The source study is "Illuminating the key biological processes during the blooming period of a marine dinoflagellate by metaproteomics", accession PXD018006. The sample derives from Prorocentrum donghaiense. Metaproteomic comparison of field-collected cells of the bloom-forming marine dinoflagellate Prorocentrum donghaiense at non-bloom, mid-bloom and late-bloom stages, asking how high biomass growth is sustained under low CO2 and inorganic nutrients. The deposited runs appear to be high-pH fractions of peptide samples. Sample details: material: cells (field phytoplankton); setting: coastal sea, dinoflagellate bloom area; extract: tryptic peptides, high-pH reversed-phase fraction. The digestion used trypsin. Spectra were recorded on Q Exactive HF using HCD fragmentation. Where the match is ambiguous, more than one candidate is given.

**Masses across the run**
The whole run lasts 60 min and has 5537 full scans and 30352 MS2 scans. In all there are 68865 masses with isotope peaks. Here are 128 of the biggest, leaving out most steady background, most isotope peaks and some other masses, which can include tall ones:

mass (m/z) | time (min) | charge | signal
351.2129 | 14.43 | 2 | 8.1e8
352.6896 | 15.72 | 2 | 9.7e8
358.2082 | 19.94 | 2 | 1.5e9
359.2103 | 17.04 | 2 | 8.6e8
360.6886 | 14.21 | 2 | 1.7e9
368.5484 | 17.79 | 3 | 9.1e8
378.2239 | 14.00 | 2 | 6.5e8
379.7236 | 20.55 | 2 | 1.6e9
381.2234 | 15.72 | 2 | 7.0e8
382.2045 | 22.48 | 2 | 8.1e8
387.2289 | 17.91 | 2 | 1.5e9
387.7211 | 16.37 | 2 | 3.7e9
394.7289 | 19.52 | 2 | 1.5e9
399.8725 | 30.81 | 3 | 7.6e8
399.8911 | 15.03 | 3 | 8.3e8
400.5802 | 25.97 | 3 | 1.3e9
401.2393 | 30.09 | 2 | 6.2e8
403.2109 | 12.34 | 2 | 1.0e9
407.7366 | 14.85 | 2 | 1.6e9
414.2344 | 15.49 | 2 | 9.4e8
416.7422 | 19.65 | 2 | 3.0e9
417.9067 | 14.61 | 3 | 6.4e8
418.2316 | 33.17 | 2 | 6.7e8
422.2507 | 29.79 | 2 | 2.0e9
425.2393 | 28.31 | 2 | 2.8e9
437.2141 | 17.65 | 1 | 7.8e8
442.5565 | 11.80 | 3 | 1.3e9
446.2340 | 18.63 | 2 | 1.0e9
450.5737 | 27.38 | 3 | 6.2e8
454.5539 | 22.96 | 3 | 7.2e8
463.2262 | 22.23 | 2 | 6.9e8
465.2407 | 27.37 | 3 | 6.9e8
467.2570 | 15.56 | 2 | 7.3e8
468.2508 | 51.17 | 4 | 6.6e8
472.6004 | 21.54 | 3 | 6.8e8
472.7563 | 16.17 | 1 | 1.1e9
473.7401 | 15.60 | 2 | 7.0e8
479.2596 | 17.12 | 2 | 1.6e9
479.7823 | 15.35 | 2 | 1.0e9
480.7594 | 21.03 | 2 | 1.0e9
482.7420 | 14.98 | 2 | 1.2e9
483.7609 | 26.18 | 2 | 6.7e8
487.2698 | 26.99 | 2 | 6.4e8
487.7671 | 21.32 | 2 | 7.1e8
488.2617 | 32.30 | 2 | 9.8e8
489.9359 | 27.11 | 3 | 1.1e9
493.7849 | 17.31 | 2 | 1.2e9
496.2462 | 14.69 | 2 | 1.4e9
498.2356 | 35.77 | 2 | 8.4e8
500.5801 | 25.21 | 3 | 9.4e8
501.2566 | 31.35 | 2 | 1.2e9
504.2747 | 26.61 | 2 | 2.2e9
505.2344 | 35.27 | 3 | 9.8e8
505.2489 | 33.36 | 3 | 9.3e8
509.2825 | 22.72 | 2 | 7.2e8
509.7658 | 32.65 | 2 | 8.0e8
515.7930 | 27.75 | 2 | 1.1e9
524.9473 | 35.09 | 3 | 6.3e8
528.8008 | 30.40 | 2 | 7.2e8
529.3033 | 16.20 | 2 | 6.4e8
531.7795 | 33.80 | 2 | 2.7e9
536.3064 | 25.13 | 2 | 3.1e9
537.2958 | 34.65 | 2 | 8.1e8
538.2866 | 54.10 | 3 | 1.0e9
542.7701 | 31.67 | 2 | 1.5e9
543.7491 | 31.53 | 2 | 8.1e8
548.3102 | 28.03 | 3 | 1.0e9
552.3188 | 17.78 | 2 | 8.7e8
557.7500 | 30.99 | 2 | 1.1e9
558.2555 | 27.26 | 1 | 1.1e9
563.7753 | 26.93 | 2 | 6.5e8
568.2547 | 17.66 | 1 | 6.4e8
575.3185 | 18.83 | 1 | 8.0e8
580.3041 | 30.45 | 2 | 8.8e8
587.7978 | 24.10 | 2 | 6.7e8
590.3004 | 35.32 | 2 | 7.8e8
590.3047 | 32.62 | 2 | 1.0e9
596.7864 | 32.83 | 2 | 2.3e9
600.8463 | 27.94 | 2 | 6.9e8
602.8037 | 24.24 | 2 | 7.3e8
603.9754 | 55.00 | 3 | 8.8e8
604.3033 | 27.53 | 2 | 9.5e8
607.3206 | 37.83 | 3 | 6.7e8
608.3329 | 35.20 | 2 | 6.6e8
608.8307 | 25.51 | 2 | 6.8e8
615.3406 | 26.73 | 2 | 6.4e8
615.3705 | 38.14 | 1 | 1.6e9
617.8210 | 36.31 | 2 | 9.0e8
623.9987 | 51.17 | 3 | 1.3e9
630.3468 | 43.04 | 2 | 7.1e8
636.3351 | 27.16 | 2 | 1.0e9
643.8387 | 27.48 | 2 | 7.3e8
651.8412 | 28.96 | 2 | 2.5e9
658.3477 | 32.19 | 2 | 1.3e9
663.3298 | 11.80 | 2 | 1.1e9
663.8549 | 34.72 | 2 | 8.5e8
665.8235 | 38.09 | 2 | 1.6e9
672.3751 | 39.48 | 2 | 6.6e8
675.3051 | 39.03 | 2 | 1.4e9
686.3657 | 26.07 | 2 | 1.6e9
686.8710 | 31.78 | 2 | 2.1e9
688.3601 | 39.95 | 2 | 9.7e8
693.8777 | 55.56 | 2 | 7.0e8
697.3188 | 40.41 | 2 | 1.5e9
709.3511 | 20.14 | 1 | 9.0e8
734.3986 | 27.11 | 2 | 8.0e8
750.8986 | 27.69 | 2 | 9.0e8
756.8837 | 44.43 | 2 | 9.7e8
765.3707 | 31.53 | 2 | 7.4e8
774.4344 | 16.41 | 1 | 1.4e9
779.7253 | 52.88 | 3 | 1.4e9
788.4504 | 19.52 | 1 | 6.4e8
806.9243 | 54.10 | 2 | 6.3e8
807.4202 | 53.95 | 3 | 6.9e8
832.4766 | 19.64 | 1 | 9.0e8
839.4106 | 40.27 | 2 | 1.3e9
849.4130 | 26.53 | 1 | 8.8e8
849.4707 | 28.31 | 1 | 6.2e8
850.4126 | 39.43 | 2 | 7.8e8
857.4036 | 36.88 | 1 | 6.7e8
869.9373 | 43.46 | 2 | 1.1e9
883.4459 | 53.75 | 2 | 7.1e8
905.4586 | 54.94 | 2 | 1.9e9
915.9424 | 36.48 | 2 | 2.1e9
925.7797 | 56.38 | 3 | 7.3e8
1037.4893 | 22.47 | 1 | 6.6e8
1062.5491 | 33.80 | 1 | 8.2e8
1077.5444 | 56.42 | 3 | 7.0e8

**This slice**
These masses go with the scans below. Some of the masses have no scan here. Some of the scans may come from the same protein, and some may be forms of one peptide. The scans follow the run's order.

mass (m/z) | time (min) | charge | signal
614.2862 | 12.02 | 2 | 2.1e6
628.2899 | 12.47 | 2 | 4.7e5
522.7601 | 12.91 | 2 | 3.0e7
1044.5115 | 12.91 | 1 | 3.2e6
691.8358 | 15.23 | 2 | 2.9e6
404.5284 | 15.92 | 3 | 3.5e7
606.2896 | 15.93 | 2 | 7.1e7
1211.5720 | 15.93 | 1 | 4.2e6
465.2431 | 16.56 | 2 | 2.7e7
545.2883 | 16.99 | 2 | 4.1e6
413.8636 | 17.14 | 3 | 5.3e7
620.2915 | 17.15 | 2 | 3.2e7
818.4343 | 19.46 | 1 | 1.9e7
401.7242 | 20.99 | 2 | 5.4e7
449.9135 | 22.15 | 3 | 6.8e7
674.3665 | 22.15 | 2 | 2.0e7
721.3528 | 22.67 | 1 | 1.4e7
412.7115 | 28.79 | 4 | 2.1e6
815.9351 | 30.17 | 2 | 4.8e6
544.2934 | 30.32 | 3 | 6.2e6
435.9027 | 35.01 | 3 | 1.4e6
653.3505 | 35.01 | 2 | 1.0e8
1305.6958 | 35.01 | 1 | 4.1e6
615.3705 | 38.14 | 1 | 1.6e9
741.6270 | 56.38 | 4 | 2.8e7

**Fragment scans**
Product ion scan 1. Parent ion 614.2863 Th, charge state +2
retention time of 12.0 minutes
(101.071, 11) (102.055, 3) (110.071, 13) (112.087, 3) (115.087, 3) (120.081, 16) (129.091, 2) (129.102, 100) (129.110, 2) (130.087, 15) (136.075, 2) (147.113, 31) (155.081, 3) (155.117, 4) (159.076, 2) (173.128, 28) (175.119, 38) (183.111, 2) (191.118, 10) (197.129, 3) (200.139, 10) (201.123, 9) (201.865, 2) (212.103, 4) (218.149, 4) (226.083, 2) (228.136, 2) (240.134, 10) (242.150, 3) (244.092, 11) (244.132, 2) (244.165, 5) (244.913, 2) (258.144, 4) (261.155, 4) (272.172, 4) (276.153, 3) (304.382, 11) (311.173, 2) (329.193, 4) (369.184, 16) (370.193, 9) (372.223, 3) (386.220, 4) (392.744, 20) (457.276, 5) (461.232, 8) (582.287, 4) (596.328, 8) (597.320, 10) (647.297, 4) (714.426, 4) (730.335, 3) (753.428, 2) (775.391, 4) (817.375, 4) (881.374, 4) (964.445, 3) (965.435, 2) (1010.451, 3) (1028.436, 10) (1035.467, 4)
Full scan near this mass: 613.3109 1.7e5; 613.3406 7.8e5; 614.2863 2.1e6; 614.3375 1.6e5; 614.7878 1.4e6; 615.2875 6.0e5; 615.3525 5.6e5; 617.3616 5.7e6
Leading candidate: KAFSM[Oxidation]GEANEK
ID confidence: 0.99
Could also be: n/a
Source protein: DUF1015 domain-containing protein (PCOR1329_LOCUS25043, A0ABN9S343, Prorocentrum cordatum)
Fragment assignments: 129.102 is y1-H2O, 147.113 is y1, 120.081 is imm F, 130.087 is y1-NH3, 200.139 is b2, 1028.436 is y9, 461.232 is y4, 647.297 is y6, 881.374 is y8, 1035.467 is y10-CH4SO, 582.287 is prec-CH4SO²⁺, 258.144 is y2-H2O, 329.193 is b3-H2O, 730.335 is y7-CH4SO, 102.055 is imm E, 276.153 is y2, 183.111 is b2-NH3

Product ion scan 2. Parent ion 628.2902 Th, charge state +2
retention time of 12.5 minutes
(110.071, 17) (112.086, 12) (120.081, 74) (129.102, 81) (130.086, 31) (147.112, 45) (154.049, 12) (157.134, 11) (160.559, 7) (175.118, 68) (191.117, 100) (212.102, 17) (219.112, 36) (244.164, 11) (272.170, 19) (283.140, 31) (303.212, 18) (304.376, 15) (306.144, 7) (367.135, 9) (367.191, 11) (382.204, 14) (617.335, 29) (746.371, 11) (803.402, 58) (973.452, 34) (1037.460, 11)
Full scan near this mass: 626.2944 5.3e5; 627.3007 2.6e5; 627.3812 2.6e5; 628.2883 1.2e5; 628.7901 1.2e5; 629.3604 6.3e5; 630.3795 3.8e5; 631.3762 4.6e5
Leading candidate: AFSM[Oxidation]GEANEKR
ID confidence: 0.95
Could also be: n/a
Source protein: DUF1015 domain-containing protein (PCOR1329_LOCUS25043, A0ABN9S343, Prorocentrum cordatum)
Fragment assignments: 191.117 is a2, 120.081 is imm F, 175.118 is y1, 803.402 is y7, 219.112 is b2, 617.335 is y5, 303.212 is y2, 112.086 is imm R-NH3, 1037.460 is y9, 746.371 is y6, 306.144 is b3

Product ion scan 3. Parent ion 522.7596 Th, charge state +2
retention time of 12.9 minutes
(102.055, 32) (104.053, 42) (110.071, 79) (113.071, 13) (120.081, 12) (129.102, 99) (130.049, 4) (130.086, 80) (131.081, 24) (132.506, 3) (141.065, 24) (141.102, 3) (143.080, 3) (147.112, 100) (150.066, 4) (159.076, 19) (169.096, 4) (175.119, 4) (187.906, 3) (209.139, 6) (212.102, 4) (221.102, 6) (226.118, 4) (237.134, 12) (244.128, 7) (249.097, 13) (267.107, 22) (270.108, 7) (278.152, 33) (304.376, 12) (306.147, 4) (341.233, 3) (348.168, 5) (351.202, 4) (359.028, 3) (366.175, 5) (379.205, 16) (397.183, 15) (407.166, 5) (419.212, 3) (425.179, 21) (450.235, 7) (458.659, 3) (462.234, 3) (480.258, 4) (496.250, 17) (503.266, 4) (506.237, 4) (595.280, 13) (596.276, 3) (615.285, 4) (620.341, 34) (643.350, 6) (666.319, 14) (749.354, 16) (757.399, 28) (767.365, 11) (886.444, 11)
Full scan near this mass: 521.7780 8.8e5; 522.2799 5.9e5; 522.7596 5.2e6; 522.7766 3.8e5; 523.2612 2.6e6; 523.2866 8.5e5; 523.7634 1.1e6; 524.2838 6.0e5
Leading candidate: GTEHVAATMK
ID confidence: 0.99
Could also be: n/a
Source protein: a variant or close relative of DUF1015 domain-containing protein (PCOR1329_LOCUS25043, A0ABN9S343, Prorocentrum cordatum)
Fragment assignments: 147.112 is y1, 129.102 is y1-H2O, 130.086 is y1-NH3, 110.071 is imm H, 104.053 is imm M, 620.341 is y6, 278.152 is y2, 102.055 is imm E, 757.399 is y7, 131.081 is a2, 141.065 is b2-H2O, 267.107 is int. EH, 425.179 is b4, 159.076 is b2, 379.205 is int. HVAA, 749.354 is b8-H2O, 397.183 is a4, 666.319 is b7, 595.280 is b6, 249.097 is int. EH-H2O, 237.134 is int. HV, 767.365 is b8, 886.444 is y8, 450.235 is y4, 270.108 is b3-H2O, 244.128 is int. AAT, 209.139 is int. HV-CO, 366.175 is int. EHV, 407.166 is b4-H2O, 226.118 is int. AAT-H2O, 503.266 is y5-H2O, 506.237 is b5-H2O, 143.080 is int. AA

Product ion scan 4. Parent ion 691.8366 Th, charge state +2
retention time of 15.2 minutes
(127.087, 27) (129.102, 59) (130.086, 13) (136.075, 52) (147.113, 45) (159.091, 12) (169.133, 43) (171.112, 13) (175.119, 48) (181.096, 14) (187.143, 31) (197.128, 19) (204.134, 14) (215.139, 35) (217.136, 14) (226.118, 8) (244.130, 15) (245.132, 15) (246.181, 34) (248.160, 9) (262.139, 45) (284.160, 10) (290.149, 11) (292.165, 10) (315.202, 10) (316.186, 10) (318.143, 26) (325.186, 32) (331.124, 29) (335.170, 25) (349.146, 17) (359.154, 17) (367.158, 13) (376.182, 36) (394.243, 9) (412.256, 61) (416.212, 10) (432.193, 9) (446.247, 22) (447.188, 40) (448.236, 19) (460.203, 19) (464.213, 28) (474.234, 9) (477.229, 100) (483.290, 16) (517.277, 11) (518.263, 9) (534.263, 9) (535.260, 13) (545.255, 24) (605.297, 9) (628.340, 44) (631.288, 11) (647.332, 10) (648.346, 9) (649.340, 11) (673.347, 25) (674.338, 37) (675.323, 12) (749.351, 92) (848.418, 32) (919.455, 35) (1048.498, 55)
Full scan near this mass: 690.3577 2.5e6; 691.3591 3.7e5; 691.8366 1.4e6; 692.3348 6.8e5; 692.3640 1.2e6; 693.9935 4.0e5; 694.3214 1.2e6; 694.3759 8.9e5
Leading candidate: [Carbamyl]-YKEAVGSATSGGGR
ID confidence: 0.80
Could also be: YK[Carbamyl]EAVGSATSGGGR (0.10); something unlisted (0.10)
Source protein: Homoserine dehydrogenase (PCOR1329_LOCUS59739, A0ABN9VRR8, Prorocentrum cordatum)
Fragment assignments (best match): 749.351 is y9, 1048.498 is y12, 136.075 is imm Y, 175.119 is y1, 447.188 is b3-NH3, 919.455 is y11, 848.418 is y10, 464.213 is b3, 318.143 is b2-NH3, 335.170 is b2, 244.130 is int. VGS, 605.297 is y7, 534.263 is y6, 226.118 is int. VGS-H2O

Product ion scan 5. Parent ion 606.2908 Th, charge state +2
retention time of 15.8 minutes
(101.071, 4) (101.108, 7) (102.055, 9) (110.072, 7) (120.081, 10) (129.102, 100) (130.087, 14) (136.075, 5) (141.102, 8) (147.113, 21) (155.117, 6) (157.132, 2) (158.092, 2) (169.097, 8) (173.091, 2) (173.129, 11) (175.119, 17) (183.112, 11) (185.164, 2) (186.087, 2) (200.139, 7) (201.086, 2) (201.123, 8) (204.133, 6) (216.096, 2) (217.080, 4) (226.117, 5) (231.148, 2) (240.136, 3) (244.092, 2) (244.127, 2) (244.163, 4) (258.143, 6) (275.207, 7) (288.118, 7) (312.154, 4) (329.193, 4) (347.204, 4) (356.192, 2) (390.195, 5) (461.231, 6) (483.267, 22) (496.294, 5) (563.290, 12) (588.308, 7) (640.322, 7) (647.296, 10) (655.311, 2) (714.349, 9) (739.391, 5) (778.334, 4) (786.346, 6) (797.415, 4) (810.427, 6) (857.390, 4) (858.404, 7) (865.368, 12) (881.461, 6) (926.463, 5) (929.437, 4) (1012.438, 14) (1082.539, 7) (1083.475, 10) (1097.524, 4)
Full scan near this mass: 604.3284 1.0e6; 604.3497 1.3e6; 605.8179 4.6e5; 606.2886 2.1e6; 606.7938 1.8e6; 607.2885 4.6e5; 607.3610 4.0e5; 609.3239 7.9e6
Against scan 1, this peptide measures about 15.99 Da lighter. Shared peaks include scan 1's b2, y1, y4 and y6. Moved by the same mass: scan 1's y8 to 865.368, y9 to 1012.438.
Leading candidate: KAFSMGEANEK
ID confidence: 0.99
Could also be: n/a
Source protein: DUF1015 domain-containing protein (PCOR1329_LOCUS25043, A0ABN9S343, Prorocentrum cordatum)
Fragment assignments: 129.102 is y1-H2O, 147.113 is y1, 1012.438 is y9, 130.087 is y1-NH3, 865.368 is y8, 183.112 is b2-NH3, 647.296 is y6, 120.081 is imm F, 1083.475 is y10, 102.055 is imm E, 200.139 is b2, 101.108 is a1, 258.143 is y2-H2O, 461.231 is y4, 390.195 is y3, 347.204 is b3, 329.193 is b3-H2O, 778.334 is y7

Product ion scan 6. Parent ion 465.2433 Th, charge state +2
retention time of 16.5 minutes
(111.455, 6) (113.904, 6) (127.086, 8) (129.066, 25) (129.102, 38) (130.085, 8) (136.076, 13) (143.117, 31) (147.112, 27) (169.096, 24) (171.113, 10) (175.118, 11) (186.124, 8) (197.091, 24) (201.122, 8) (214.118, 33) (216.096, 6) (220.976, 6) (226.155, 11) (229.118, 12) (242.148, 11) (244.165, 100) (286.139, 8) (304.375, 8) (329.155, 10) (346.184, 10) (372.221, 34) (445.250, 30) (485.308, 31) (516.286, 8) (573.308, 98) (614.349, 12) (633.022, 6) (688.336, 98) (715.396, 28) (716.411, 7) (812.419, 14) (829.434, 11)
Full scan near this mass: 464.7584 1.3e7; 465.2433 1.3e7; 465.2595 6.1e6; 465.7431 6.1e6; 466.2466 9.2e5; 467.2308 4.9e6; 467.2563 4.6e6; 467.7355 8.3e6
Leading candidate: AGLDGAVNGR
ID confidence: 0.99
Could also be: n/a
Source protein: Uncharacterized protein (PCOR1329_LOCUS71569, A0ABN9WXQ7, Prorocentrum cordatum)
Fragment assignments: 688.336 is y7, 573.308 is y6, 445.250 is y4, 129.066 is b2, 242.148 is b3, 175.118 is y1, 346.184 is y3, 329.155 is y3-NH3, 286.139 is int. GLD, 516.286 is y5

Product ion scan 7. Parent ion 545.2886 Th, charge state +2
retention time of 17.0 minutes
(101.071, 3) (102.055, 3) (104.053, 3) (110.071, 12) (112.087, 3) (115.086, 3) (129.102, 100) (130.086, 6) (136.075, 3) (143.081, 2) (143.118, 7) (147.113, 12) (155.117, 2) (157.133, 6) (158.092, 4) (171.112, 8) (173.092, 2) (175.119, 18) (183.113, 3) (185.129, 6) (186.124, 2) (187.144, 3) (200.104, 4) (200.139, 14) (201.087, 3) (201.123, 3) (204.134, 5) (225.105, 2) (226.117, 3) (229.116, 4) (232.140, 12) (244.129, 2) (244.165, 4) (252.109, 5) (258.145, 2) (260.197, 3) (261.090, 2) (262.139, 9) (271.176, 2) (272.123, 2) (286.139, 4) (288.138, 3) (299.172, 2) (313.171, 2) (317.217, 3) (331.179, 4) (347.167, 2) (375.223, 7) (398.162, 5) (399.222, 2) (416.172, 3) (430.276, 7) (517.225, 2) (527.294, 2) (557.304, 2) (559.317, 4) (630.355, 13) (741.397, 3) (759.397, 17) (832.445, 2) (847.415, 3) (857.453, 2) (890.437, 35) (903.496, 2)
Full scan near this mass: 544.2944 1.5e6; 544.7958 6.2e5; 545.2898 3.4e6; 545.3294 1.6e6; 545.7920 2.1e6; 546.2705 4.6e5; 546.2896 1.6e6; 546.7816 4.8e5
Leading candidate: no confident match

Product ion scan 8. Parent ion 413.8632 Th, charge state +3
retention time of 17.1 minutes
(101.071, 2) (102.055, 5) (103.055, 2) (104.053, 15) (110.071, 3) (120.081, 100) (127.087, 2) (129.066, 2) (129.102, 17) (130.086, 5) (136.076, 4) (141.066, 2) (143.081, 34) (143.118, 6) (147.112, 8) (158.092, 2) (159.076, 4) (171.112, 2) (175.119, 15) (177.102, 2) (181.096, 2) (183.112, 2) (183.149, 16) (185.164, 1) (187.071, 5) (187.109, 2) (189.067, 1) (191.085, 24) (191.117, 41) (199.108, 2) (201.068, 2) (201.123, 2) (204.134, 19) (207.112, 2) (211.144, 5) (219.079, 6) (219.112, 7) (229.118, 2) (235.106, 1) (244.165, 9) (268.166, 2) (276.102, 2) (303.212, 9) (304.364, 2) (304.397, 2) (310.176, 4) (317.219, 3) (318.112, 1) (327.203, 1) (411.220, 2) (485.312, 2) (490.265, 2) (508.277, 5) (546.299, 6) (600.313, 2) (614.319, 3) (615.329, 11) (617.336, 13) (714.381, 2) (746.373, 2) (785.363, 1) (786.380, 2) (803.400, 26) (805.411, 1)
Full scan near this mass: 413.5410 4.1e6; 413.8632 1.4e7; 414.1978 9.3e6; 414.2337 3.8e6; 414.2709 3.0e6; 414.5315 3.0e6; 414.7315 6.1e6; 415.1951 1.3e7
Compared with scan 2, the neutral mass is about 16.00 Da lighter. The peaks in common include that scan's b2, y1, y2, y5, y6 and y7.
Leading candidate: AFSMGEANEKR
ID confidence: 0.90
Could also be: n/a
Source protein: DUF1015 domain-containing protein (PCOR1329_LOCUS25043, A0ABN9S343, Prorocentrum cordatum)
Fragment assignments: 120.081 is imm F, 191.117 is a2, 803.400 is y7, 191.085 is int. SM-CO, 104.053 is imm M, 175.119 is y1, 617.336 is y5, 303.212 is y2, 219.112 is b2, 219.079 is int. SM, 546.299 is y4, 187.071 is int. GE, 102.055 is imm E, 159.076 is int. GE-CO, 276.102 is int. SMG, 786.380 is y7-NH3, 207.112 is int. FS-CO, 600.313 is y5-NH3, 746.373 is y6, 158.092 is y1-NH3, 201.068 is int. SM-H2O, 189.067 is int. MG, 318.112 is int. MGE, 235.106 is int. FS

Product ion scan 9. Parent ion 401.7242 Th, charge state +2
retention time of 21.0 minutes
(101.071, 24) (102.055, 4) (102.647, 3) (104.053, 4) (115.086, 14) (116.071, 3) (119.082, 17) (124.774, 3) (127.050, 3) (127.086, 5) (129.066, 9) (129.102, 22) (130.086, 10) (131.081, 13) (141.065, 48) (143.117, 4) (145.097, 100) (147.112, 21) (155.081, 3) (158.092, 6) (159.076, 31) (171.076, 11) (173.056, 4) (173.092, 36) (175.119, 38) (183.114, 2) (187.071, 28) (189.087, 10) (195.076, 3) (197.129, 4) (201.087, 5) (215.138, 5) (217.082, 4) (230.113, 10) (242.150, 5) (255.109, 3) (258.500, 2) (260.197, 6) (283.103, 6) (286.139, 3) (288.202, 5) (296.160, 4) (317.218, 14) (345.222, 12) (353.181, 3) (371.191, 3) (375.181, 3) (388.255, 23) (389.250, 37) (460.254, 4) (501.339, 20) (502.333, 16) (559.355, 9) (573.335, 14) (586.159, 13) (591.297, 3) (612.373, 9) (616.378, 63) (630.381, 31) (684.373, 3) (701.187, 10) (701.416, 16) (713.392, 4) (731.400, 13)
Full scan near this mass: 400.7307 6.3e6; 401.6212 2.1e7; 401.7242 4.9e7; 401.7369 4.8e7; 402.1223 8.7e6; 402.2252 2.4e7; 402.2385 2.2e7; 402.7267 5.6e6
Leading candidate: ADGGLTLR
ID confidence: 0.99
Could also be: n/a
Source protein: UTP--glucose-1-phosphate uridylyltransferase (PCOR1329_LOCUS24162, A0ABN9RVS9, Prorocentrum cordatum)
Fragment assignments: 616.378 is y6, 175.119 is y1, 389.250 is y3, 159.076 is a2, 187.071 is b2, 502.333 is y4, 731.400 is y7, 559.355 is y5, 158.092 is y1-NH3, 283.103 is b4-H2O, 288.202 is y2, 713.392 is y7-H2O

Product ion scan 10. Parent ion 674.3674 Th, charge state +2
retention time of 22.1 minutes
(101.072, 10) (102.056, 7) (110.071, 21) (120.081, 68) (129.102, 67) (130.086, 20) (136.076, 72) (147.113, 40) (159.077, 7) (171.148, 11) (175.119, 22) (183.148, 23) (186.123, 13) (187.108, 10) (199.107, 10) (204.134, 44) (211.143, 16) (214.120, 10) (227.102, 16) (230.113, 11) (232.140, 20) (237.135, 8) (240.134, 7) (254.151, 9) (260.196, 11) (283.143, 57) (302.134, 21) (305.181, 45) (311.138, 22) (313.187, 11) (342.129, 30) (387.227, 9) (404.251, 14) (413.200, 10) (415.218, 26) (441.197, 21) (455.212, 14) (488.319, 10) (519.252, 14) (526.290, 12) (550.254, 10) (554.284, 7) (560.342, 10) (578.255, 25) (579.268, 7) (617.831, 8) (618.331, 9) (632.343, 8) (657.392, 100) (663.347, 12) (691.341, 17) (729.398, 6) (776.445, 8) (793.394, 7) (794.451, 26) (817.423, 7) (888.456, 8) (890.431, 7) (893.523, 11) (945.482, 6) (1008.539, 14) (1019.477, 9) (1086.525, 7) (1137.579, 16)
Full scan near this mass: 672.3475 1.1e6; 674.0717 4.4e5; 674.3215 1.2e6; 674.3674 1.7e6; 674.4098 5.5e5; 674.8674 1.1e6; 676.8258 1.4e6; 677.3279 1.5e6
Leading candidate: LPEDVHPGVVTGK
ID confidence: 0.99
Could also be: n/a
Source protein: fructose-bisphosphate aldolase (PCOR1329_LOCUS15955, A0ABN9QY44, Prorocentrum cordatum)
Fragment assignments: 657.392 is y7, 129.102 is y1-H2O, 305.181 is y3, 204.134 is y2, 147.113 is y1, 342.129 is int. PED, 794.451 is y8, 578.255 is int. PEDVH, 183.148 is a2, 110.071 is imm H, 441.197 is int. PEDV, 130.086 is y1-NH3, 691.341 is b6, 1137.579 is y11, 211.143 is b2, 404.251 is y4, 1008.539 is y10, 455.212 is b4, 186.123 is y2-H2O, 663.347 is a6, 526.290 is a5, 893.523 is y9, 560.342 is y6, 187.108 is y2-NH3, 254.151 is int. PGV, 387.227 is y4-NH3, 618.331 is y12²⁺ iso1, 776.445 is y8-H2O, 617.831 is y12²⁺, 102.056 is imm E, 554.284 is b5

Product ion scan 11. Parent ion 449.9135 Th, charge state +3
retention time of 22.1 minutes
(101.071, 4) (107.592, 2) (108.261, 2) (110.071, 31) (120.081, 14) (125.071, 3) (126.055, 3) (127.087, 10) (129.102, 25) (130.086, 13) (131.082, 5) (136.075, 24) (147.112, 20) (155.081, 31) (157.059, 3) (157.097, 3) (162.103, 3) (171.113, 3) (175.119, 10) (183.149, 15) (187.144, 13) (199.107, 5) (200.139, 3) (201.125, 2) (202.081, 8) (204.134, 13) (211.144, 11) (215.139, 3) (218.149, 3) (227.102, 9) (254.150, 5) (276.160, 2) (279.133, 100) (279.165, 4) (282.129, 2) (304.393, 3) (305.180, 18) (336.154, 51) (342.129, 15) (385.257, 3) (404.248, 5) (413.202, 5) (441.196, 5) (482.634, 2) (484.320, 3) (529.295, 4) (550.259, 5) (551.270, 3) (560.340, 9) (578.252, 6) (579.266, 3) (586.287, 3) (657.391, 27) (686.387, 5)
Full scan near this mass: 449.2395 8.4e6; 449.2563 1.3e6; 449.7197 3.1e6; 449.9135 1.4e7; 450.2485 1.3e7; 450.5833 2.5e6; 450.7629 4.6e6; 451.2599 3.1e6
Same neutral mass as scan 10, at another charge and at about the same time. The peaks in common include that scan's b2, y1, y2, y3, y4, y6 and y7.
Leading candidate: LPEDVHPGVVTGK
ID confidence: 0.99
Could also be: n/a
Source protein: fructose-bisphosphate aldolase (PCOR1329_LOCUS15955, A0ABN9QY44, Prorocentrum cordatum)
Fragment assignments: 110.071 is imm H, 657.391 is y7, 129.102 is y1-H2O, 147.112 is y1, 305.180 is y3, 183.149 is a2, 342.129 is int. PED, 204.134 is y2, 130.086 is y1-NH3, 211.144 is b2, 560.340 is y6, 578.252 is int. PEDVH, 254.150 is int. PGV, 441.196 is int. PEDV, 404.248 is y4

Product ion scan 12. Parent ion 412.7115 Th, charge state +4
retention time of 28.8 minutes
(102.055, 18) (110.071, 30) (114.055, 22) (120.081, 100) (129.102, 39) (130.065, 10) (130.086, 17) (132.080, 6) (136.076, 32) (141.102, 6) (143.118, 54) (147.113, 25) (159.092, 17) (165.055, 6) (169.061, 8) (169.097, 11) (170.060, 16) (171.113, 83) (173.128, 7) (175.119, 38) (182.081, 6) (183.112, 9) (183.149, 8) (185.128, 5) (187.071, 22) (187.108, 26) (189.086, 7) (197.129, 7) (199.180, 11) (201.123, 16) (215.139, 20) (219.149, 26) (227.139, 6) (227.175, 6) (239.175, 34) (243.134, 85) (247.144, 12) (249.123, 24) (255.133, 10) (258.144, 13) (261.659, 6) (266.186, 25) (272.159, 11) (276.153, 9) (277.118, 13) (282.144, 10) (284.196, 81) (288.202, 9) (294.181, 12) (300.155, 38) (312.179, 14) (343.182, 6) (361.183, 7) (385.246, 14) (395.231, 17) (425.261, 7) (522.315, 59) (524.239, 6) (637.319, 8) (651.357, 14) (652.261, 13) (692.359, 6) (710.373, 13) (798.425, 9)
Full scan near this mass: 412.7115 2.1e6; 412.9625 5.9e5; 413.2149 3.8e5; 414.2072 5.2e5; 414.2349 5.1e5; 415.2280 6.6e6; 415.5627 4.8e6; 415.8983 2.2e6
Leading candidate: NLHDDGVVFEPIHR
ID confidence: 0.99
Could also be: n/a
Source protein: DUF1015 domain-containing protein (PCOR1329_LOCUS25043, A0ABN9S343, Prorocentrum cordatum)
Fragment assignments: 120.081 is imm F, 522.315 is y4, 175.119 is y1, 110.071 is imm H, 102.055 is imm E, 651.357 is y5, 312.179 is y2, 652.261 is b6, 798.425 is y6, 425.261 is y3, 261.659 is y4²⁺

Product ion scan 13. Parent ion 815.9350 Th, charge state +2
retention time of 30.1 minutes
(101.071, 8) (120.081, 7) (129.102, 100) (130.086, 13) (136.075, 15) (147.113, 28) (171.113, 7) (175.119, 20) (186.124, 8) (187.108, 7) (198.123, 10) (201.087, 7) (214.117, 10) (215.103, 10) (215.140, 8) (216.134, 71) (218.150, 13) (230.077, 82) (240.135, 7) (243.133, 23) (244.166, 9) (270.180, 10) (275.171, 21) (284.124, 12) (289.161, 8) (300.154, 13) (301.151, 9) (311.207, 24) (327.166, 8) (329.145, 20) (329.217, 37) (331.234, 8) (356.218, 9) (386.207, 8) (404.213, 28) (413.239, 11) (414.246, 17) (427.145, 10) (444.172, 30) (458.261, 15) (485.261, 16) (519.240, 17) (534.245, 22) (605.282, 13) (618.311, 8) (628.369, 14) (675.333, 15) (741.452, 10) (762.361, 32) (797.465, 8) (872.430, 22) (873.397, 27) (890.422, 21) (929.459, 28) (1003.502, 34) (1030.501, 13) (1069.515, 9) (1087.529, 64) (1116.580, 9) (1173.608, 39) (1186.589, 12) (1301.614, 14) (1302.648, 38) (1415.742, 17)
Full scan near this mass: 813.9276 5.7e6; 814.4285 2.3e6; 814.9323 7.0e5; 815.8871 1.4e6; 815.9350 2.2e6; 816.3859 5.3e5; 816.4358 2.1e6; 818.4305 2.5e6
Leading candidate: SKIEGLIQSGVDEGAK
ID confidence: 0.99
Could also be: n/a
Source protein: Aldehyde dehydrogenase domain-containing protein (PCOR1329_LOCUS70195, A0ABN9WWG6, Prorocentrum cordatum)
Fragment assignments: 129.102 is y1-H2O, 216.134 is b2, 1173.608 is y12, 1302.648 is y13, 329.217 is b3, 1003.502 is y10, 762.361 is y8, 147.113 is y1, 404.213 is y4, 873.397 is y9-NH3, 311.207 is b3-H2O, 243.133 is int. IE, 275.171 is y3, 890.422 is y9, 519.240 is y5, 1415.742 is y14, 675.333 is y7, 458.261 is b4, 628.369 is b6, 130.086 is y1-NH3, 300.154 is int. IEG, 218.150 is y2, 413.239 is int. IEGL, 198.123 is b2-H2O, 215.103 is int. VD, 741.452 is b7, 1116.580 is y11, 101.071 is imm Q, 618.311 is y6, 215.140 is int. IE-CO, 386.207 is y4-H2O, 171.113 is int. GL, 187.108 is int. VD-CO

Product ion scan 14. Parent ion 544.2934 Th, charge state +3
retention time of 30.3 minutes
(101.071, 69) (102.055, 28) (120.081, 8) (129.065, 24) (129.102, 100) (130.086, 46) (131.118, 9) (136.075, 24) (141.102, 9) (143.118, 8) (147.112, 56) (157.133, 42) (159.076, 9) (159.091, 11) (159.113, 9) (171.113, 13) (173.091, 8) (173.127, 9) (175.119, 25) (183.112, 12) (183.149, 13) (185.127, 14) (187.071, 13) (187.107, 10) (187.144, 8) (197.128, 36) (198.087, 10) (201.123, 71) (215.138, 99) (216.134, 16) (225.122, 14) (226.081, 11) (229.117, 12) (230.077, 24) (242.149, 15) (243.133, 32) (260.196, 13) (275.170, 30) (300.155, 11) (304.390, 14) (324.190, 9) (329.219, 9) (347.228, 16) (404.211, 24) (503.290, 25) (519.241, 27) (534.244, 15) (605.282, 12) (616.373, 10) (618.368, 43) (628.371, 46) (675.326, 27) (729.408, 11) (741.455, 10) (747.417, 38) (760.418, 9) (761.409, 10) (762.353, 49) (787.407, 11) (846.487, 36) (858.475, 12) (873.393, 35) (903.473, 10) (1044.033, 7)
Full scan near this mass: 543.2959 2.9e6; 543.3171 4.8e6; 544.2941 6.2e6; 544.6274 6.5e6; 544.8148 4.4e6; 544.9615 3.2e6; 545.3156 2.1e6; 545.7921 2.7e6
Same neutral mass as scan 13, in a different charge state and at about the same time. Recurring here: that scan's b6, b7, y1, y3, y4, y5, y7 and y8.
Leading candidate: SKIEGLIQSGVDEGAK
ID confidence: 0.99
Could also be: n/a
Source protein: Aldehyde dehydrogenase domain-containing protein (PCOR1329_LOCUS70195, A0ABN9WWG6, Prorocentrum cordatum)
Fragment assignments: 129.102 is y1-H2O, 201.123 is y2-NH3, 101.071 is imm Q, 147.112 is y1, 762.353 is y8, 130.086 is y1-NH3, 628.371 is b6, 873.393 is y9-NH3, 275.170 is y3, 102.055 is imm E, 519.241 is y5, 675.326 is y7, 404.211 is y4, 216.134 is b2, 300.155 is int. IEG, 741.455 is b7, 329.219 is b3

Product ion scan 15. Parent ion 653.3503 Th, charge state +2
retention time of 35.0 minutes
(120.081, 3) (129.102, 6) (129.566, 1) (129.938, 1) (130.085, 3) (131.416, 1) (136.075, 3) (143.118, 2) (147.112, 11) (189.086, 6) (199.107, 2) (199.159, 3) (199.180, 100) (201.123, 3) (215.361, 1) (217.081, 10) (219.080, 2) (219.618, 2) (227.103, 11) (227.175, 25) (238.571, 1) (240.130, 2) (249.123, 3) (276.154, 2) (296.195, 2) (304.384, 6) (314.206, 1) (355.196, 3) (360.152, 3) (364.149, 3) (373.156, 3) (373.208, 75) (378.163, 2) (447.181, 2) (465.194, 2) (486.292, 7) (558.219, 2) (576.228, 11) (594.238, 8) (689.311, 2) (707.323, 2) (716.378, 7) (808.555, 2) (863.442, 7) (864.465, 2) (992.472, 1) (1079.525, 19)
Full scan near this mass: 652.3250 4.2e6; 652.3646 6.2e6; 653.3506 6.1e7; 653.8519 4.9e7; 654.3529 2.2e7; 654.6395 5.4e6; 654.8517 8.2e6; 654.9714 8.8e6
Leading candidate: IISEFTEIPEK
ID confidence: 0.99
Could also be: n/a
Source protein: AAA+ ATPase domain-containing protein (PCOR1329_LOCUS35452, A0ABN9T4C9, Prorocentrum cordatum)
Fragment assignments: 199.180 is a2, 373.208 is y3, 227.175 is b2, 1079.525 is y9, 227.103 is int. PE, 147.112 is y1, 217.081 is int. SE, 716.378 is y6, 486.292 is y4, 863.442 is y7, 129.102 is y1-H2O, 189.086 is int. SE-CO, 130.085 is y1-NH3, 120.081 is imm F, 360.152 is int. EFT-H2O, 201.123 is int. IS, 364.149 is int. SEF, 355.196 is y3-H2O, 249.123 is int. FT, 199.107 is int. PE-CO, 465.194 is int. SEFT, 276.154 is y2, 378.163 is int. EFT, 296.195 is b3-H2O, 314.206 is b3

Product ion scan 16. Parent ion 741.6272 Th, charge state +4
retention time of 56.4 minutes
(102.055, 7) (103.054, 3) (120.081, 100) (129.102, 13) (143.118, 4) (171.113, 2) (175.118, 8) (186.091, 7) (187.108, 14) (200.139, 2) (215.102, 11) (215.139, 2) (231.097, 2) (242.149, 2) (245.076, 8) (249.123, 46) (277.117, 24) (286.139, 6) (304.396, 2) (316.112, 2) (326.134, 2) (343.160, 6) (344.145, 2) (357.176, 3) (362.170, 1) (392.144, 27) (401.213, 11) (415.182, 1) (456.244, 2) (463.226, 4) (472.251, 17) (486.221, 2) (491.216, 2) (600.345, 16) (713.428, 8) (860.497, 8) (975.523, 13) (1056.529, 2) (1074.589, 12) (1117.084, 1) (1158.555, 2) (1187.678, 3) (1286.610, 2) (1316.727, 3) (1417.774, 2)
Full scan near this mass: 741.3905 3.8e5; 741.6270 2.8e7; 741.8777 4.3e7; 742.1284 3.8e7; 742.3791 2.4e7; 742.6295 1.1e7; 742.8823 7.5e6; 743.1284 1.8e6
Leading candidate: FEDVAGIDEAKEELTEIVDFLKAPER
ID confidence: 0.99
Could also be: n/a
Source protein: AAA+ ATPase domain-containing protein (PCOR1329_LOCUS35452, A0ABN9T4C9, Prorocentrum cordatum)
Fragment assignments: 120.081 is imm F, 249.123 is a2, 392.144 is b3, 277.117 is b2, 472.251 is y4, 600.345 is y5, 187.108 is int. DV-CO, 975.523 is y8, 1074.589 is y9, 215.102 is int. DV, 401.213 is y3, 860.497 is y7, 175.118 is y1, 245.076 is int. ED, 713.428 is y6, 102.055 is imm E, 343.160 is int. DVAG, 286.139 is int. DVA, 143.118 is int. VA-CO, 1187.678 is y10, 357.176 is int. AGID, 1316.727 is y11, 231.097 is int. TE, 344.145 is int. EDV, 491.216 is b4, 326.134 is int. EDV-H2O, 1417.774 is y12, 200.139 is int. AK, 171.113 is int. VA, 316.112 is int. DEA, 242.149 is int. AGI, 215.139 is int. LT, 362.170 is int. VDF, 415.182 is int. EDVA

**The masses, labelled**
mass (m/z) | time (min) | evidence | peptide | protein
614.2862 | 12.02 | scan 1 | KAFSM[Oxidation]GEANEK | DUF1015 domain-containing protein (A0ABN9S343)
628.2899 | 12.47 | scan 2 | AFSM[Oxidation]GEANEKR | DUF1015 domain-containing protein (A0ABN9S343)
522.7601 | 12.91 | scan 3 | GTEHVAATMK | a variant or close relative of DUF1015 domain-containing protein (A0ABN9S343)
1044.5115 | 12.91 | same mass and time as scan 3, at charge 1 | GTEHVAATMK | a variant or close relative of DUF1015 domain-containing protein (A0ABN9S343)
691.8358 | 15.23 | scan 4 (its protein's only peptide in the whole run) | [Carbamyl]-YKEAVGSATSGGGR (site uncertain) | Homoserine dehydrogenase (A0ABN9VRR8) (rests on one peptide)
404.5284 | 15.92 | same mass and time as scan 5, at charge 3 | KAFSMGEANEK | DUF1015 domain-containing protein (A0ABN9S343)
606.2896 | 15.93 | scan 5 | KAFSMGEANEK | DUF1015 domain-containing protein (A0ABN9S343)
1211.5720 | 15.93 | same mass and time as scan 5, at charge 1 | KAFSMGEANEK | DUF1015 domain-containing protein (A0ABN9S343)
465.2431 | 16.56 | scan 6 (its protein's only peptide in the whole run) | AGLDGAVNGR | Uncharacterized protein (A0ABN9WXQ7) (rests on one peptide)
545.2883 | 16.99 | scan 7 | no label | -
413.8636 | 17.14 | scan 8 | AFSMGEANEKR | DUF1015 domain-containing protein (A0ABN9S343)
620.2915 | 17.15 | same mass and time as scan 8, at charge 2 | AFSMGEANEKR | DUF1015 domain-containing protein (A0ABN9S343)
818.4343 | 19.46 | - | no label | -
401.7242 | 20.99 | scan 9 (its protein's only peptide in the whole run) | ADGGLTLR | UTP--glucose-1-phosphate uridylyltransferase (A0ABN9RVS9) (rests on one peptide)
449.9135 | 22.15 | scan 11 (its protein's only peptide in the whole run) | LPEDVHPGVVTGK | fructose-bisphosphate aldolase (A0ABN9QY44) (rests on one peptide)
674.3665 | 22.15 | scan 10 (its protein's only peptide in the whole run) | LPEDVHPGVVTGK | fructose-bisphosphate aldolase (A0ABN9QY44) (rests on one peptide)
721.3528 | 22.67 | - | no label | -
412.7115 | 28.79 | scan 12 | NLHDDGVVFEPIHR | DUF1015 domain-containing protein (A0ABN9S343)
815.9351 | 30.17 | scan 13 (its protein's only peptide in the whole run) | SKIEGLIQSGVDEGAK | Aldehyde dehydrogenase domain-containing protein (A0ABN9WWG6) (rests on one peptide)
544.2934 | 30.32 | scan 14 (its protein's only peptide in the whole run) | SKIEGLIQSGVDEGAK | Aldehyde dehydrogenase domain-containing protein (A0ABN9WWG6) (rests on one peptide)
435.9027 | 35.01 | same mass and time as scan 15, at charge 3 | IISEFTEIPEK | AAA+ ATPase domain-containing protein (A0ABN9T4C9)
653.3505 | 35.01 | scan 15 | IISEFTEIPEK | AAA+ ATPase domain-containing protein (A0ABN9T4C9)
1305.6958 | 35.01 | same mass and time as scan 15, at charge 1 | IISEFTEIPEK | AAA+ ATPase domain-containing protein (A0ABN9T4C9)
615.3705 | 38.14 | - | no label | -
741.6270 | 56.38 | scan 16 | FEDVAGIDEAKEELTEIVDFLKAPER | AAA+ ATPase domain-containing protein (A0ABN9T4C9)

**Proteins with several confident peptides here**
- Scans 1, 2, 3, 5, 8 and 12: 4 peptides of DUF1015 domain-containing protein (PCOR1329_LOCUS25043, A0ABN9S343, Prorocentrum cordatum) or of its close relatives.
- Scans 15 and 16: 2 peptides of AAA+ ATPase domain-containing protein (PCOR1329_LOCUS35452, A0ABN9T4C9, Prorocentrum cordatum). These scans cover residues 188-213 and 618-628 of its 632 residues.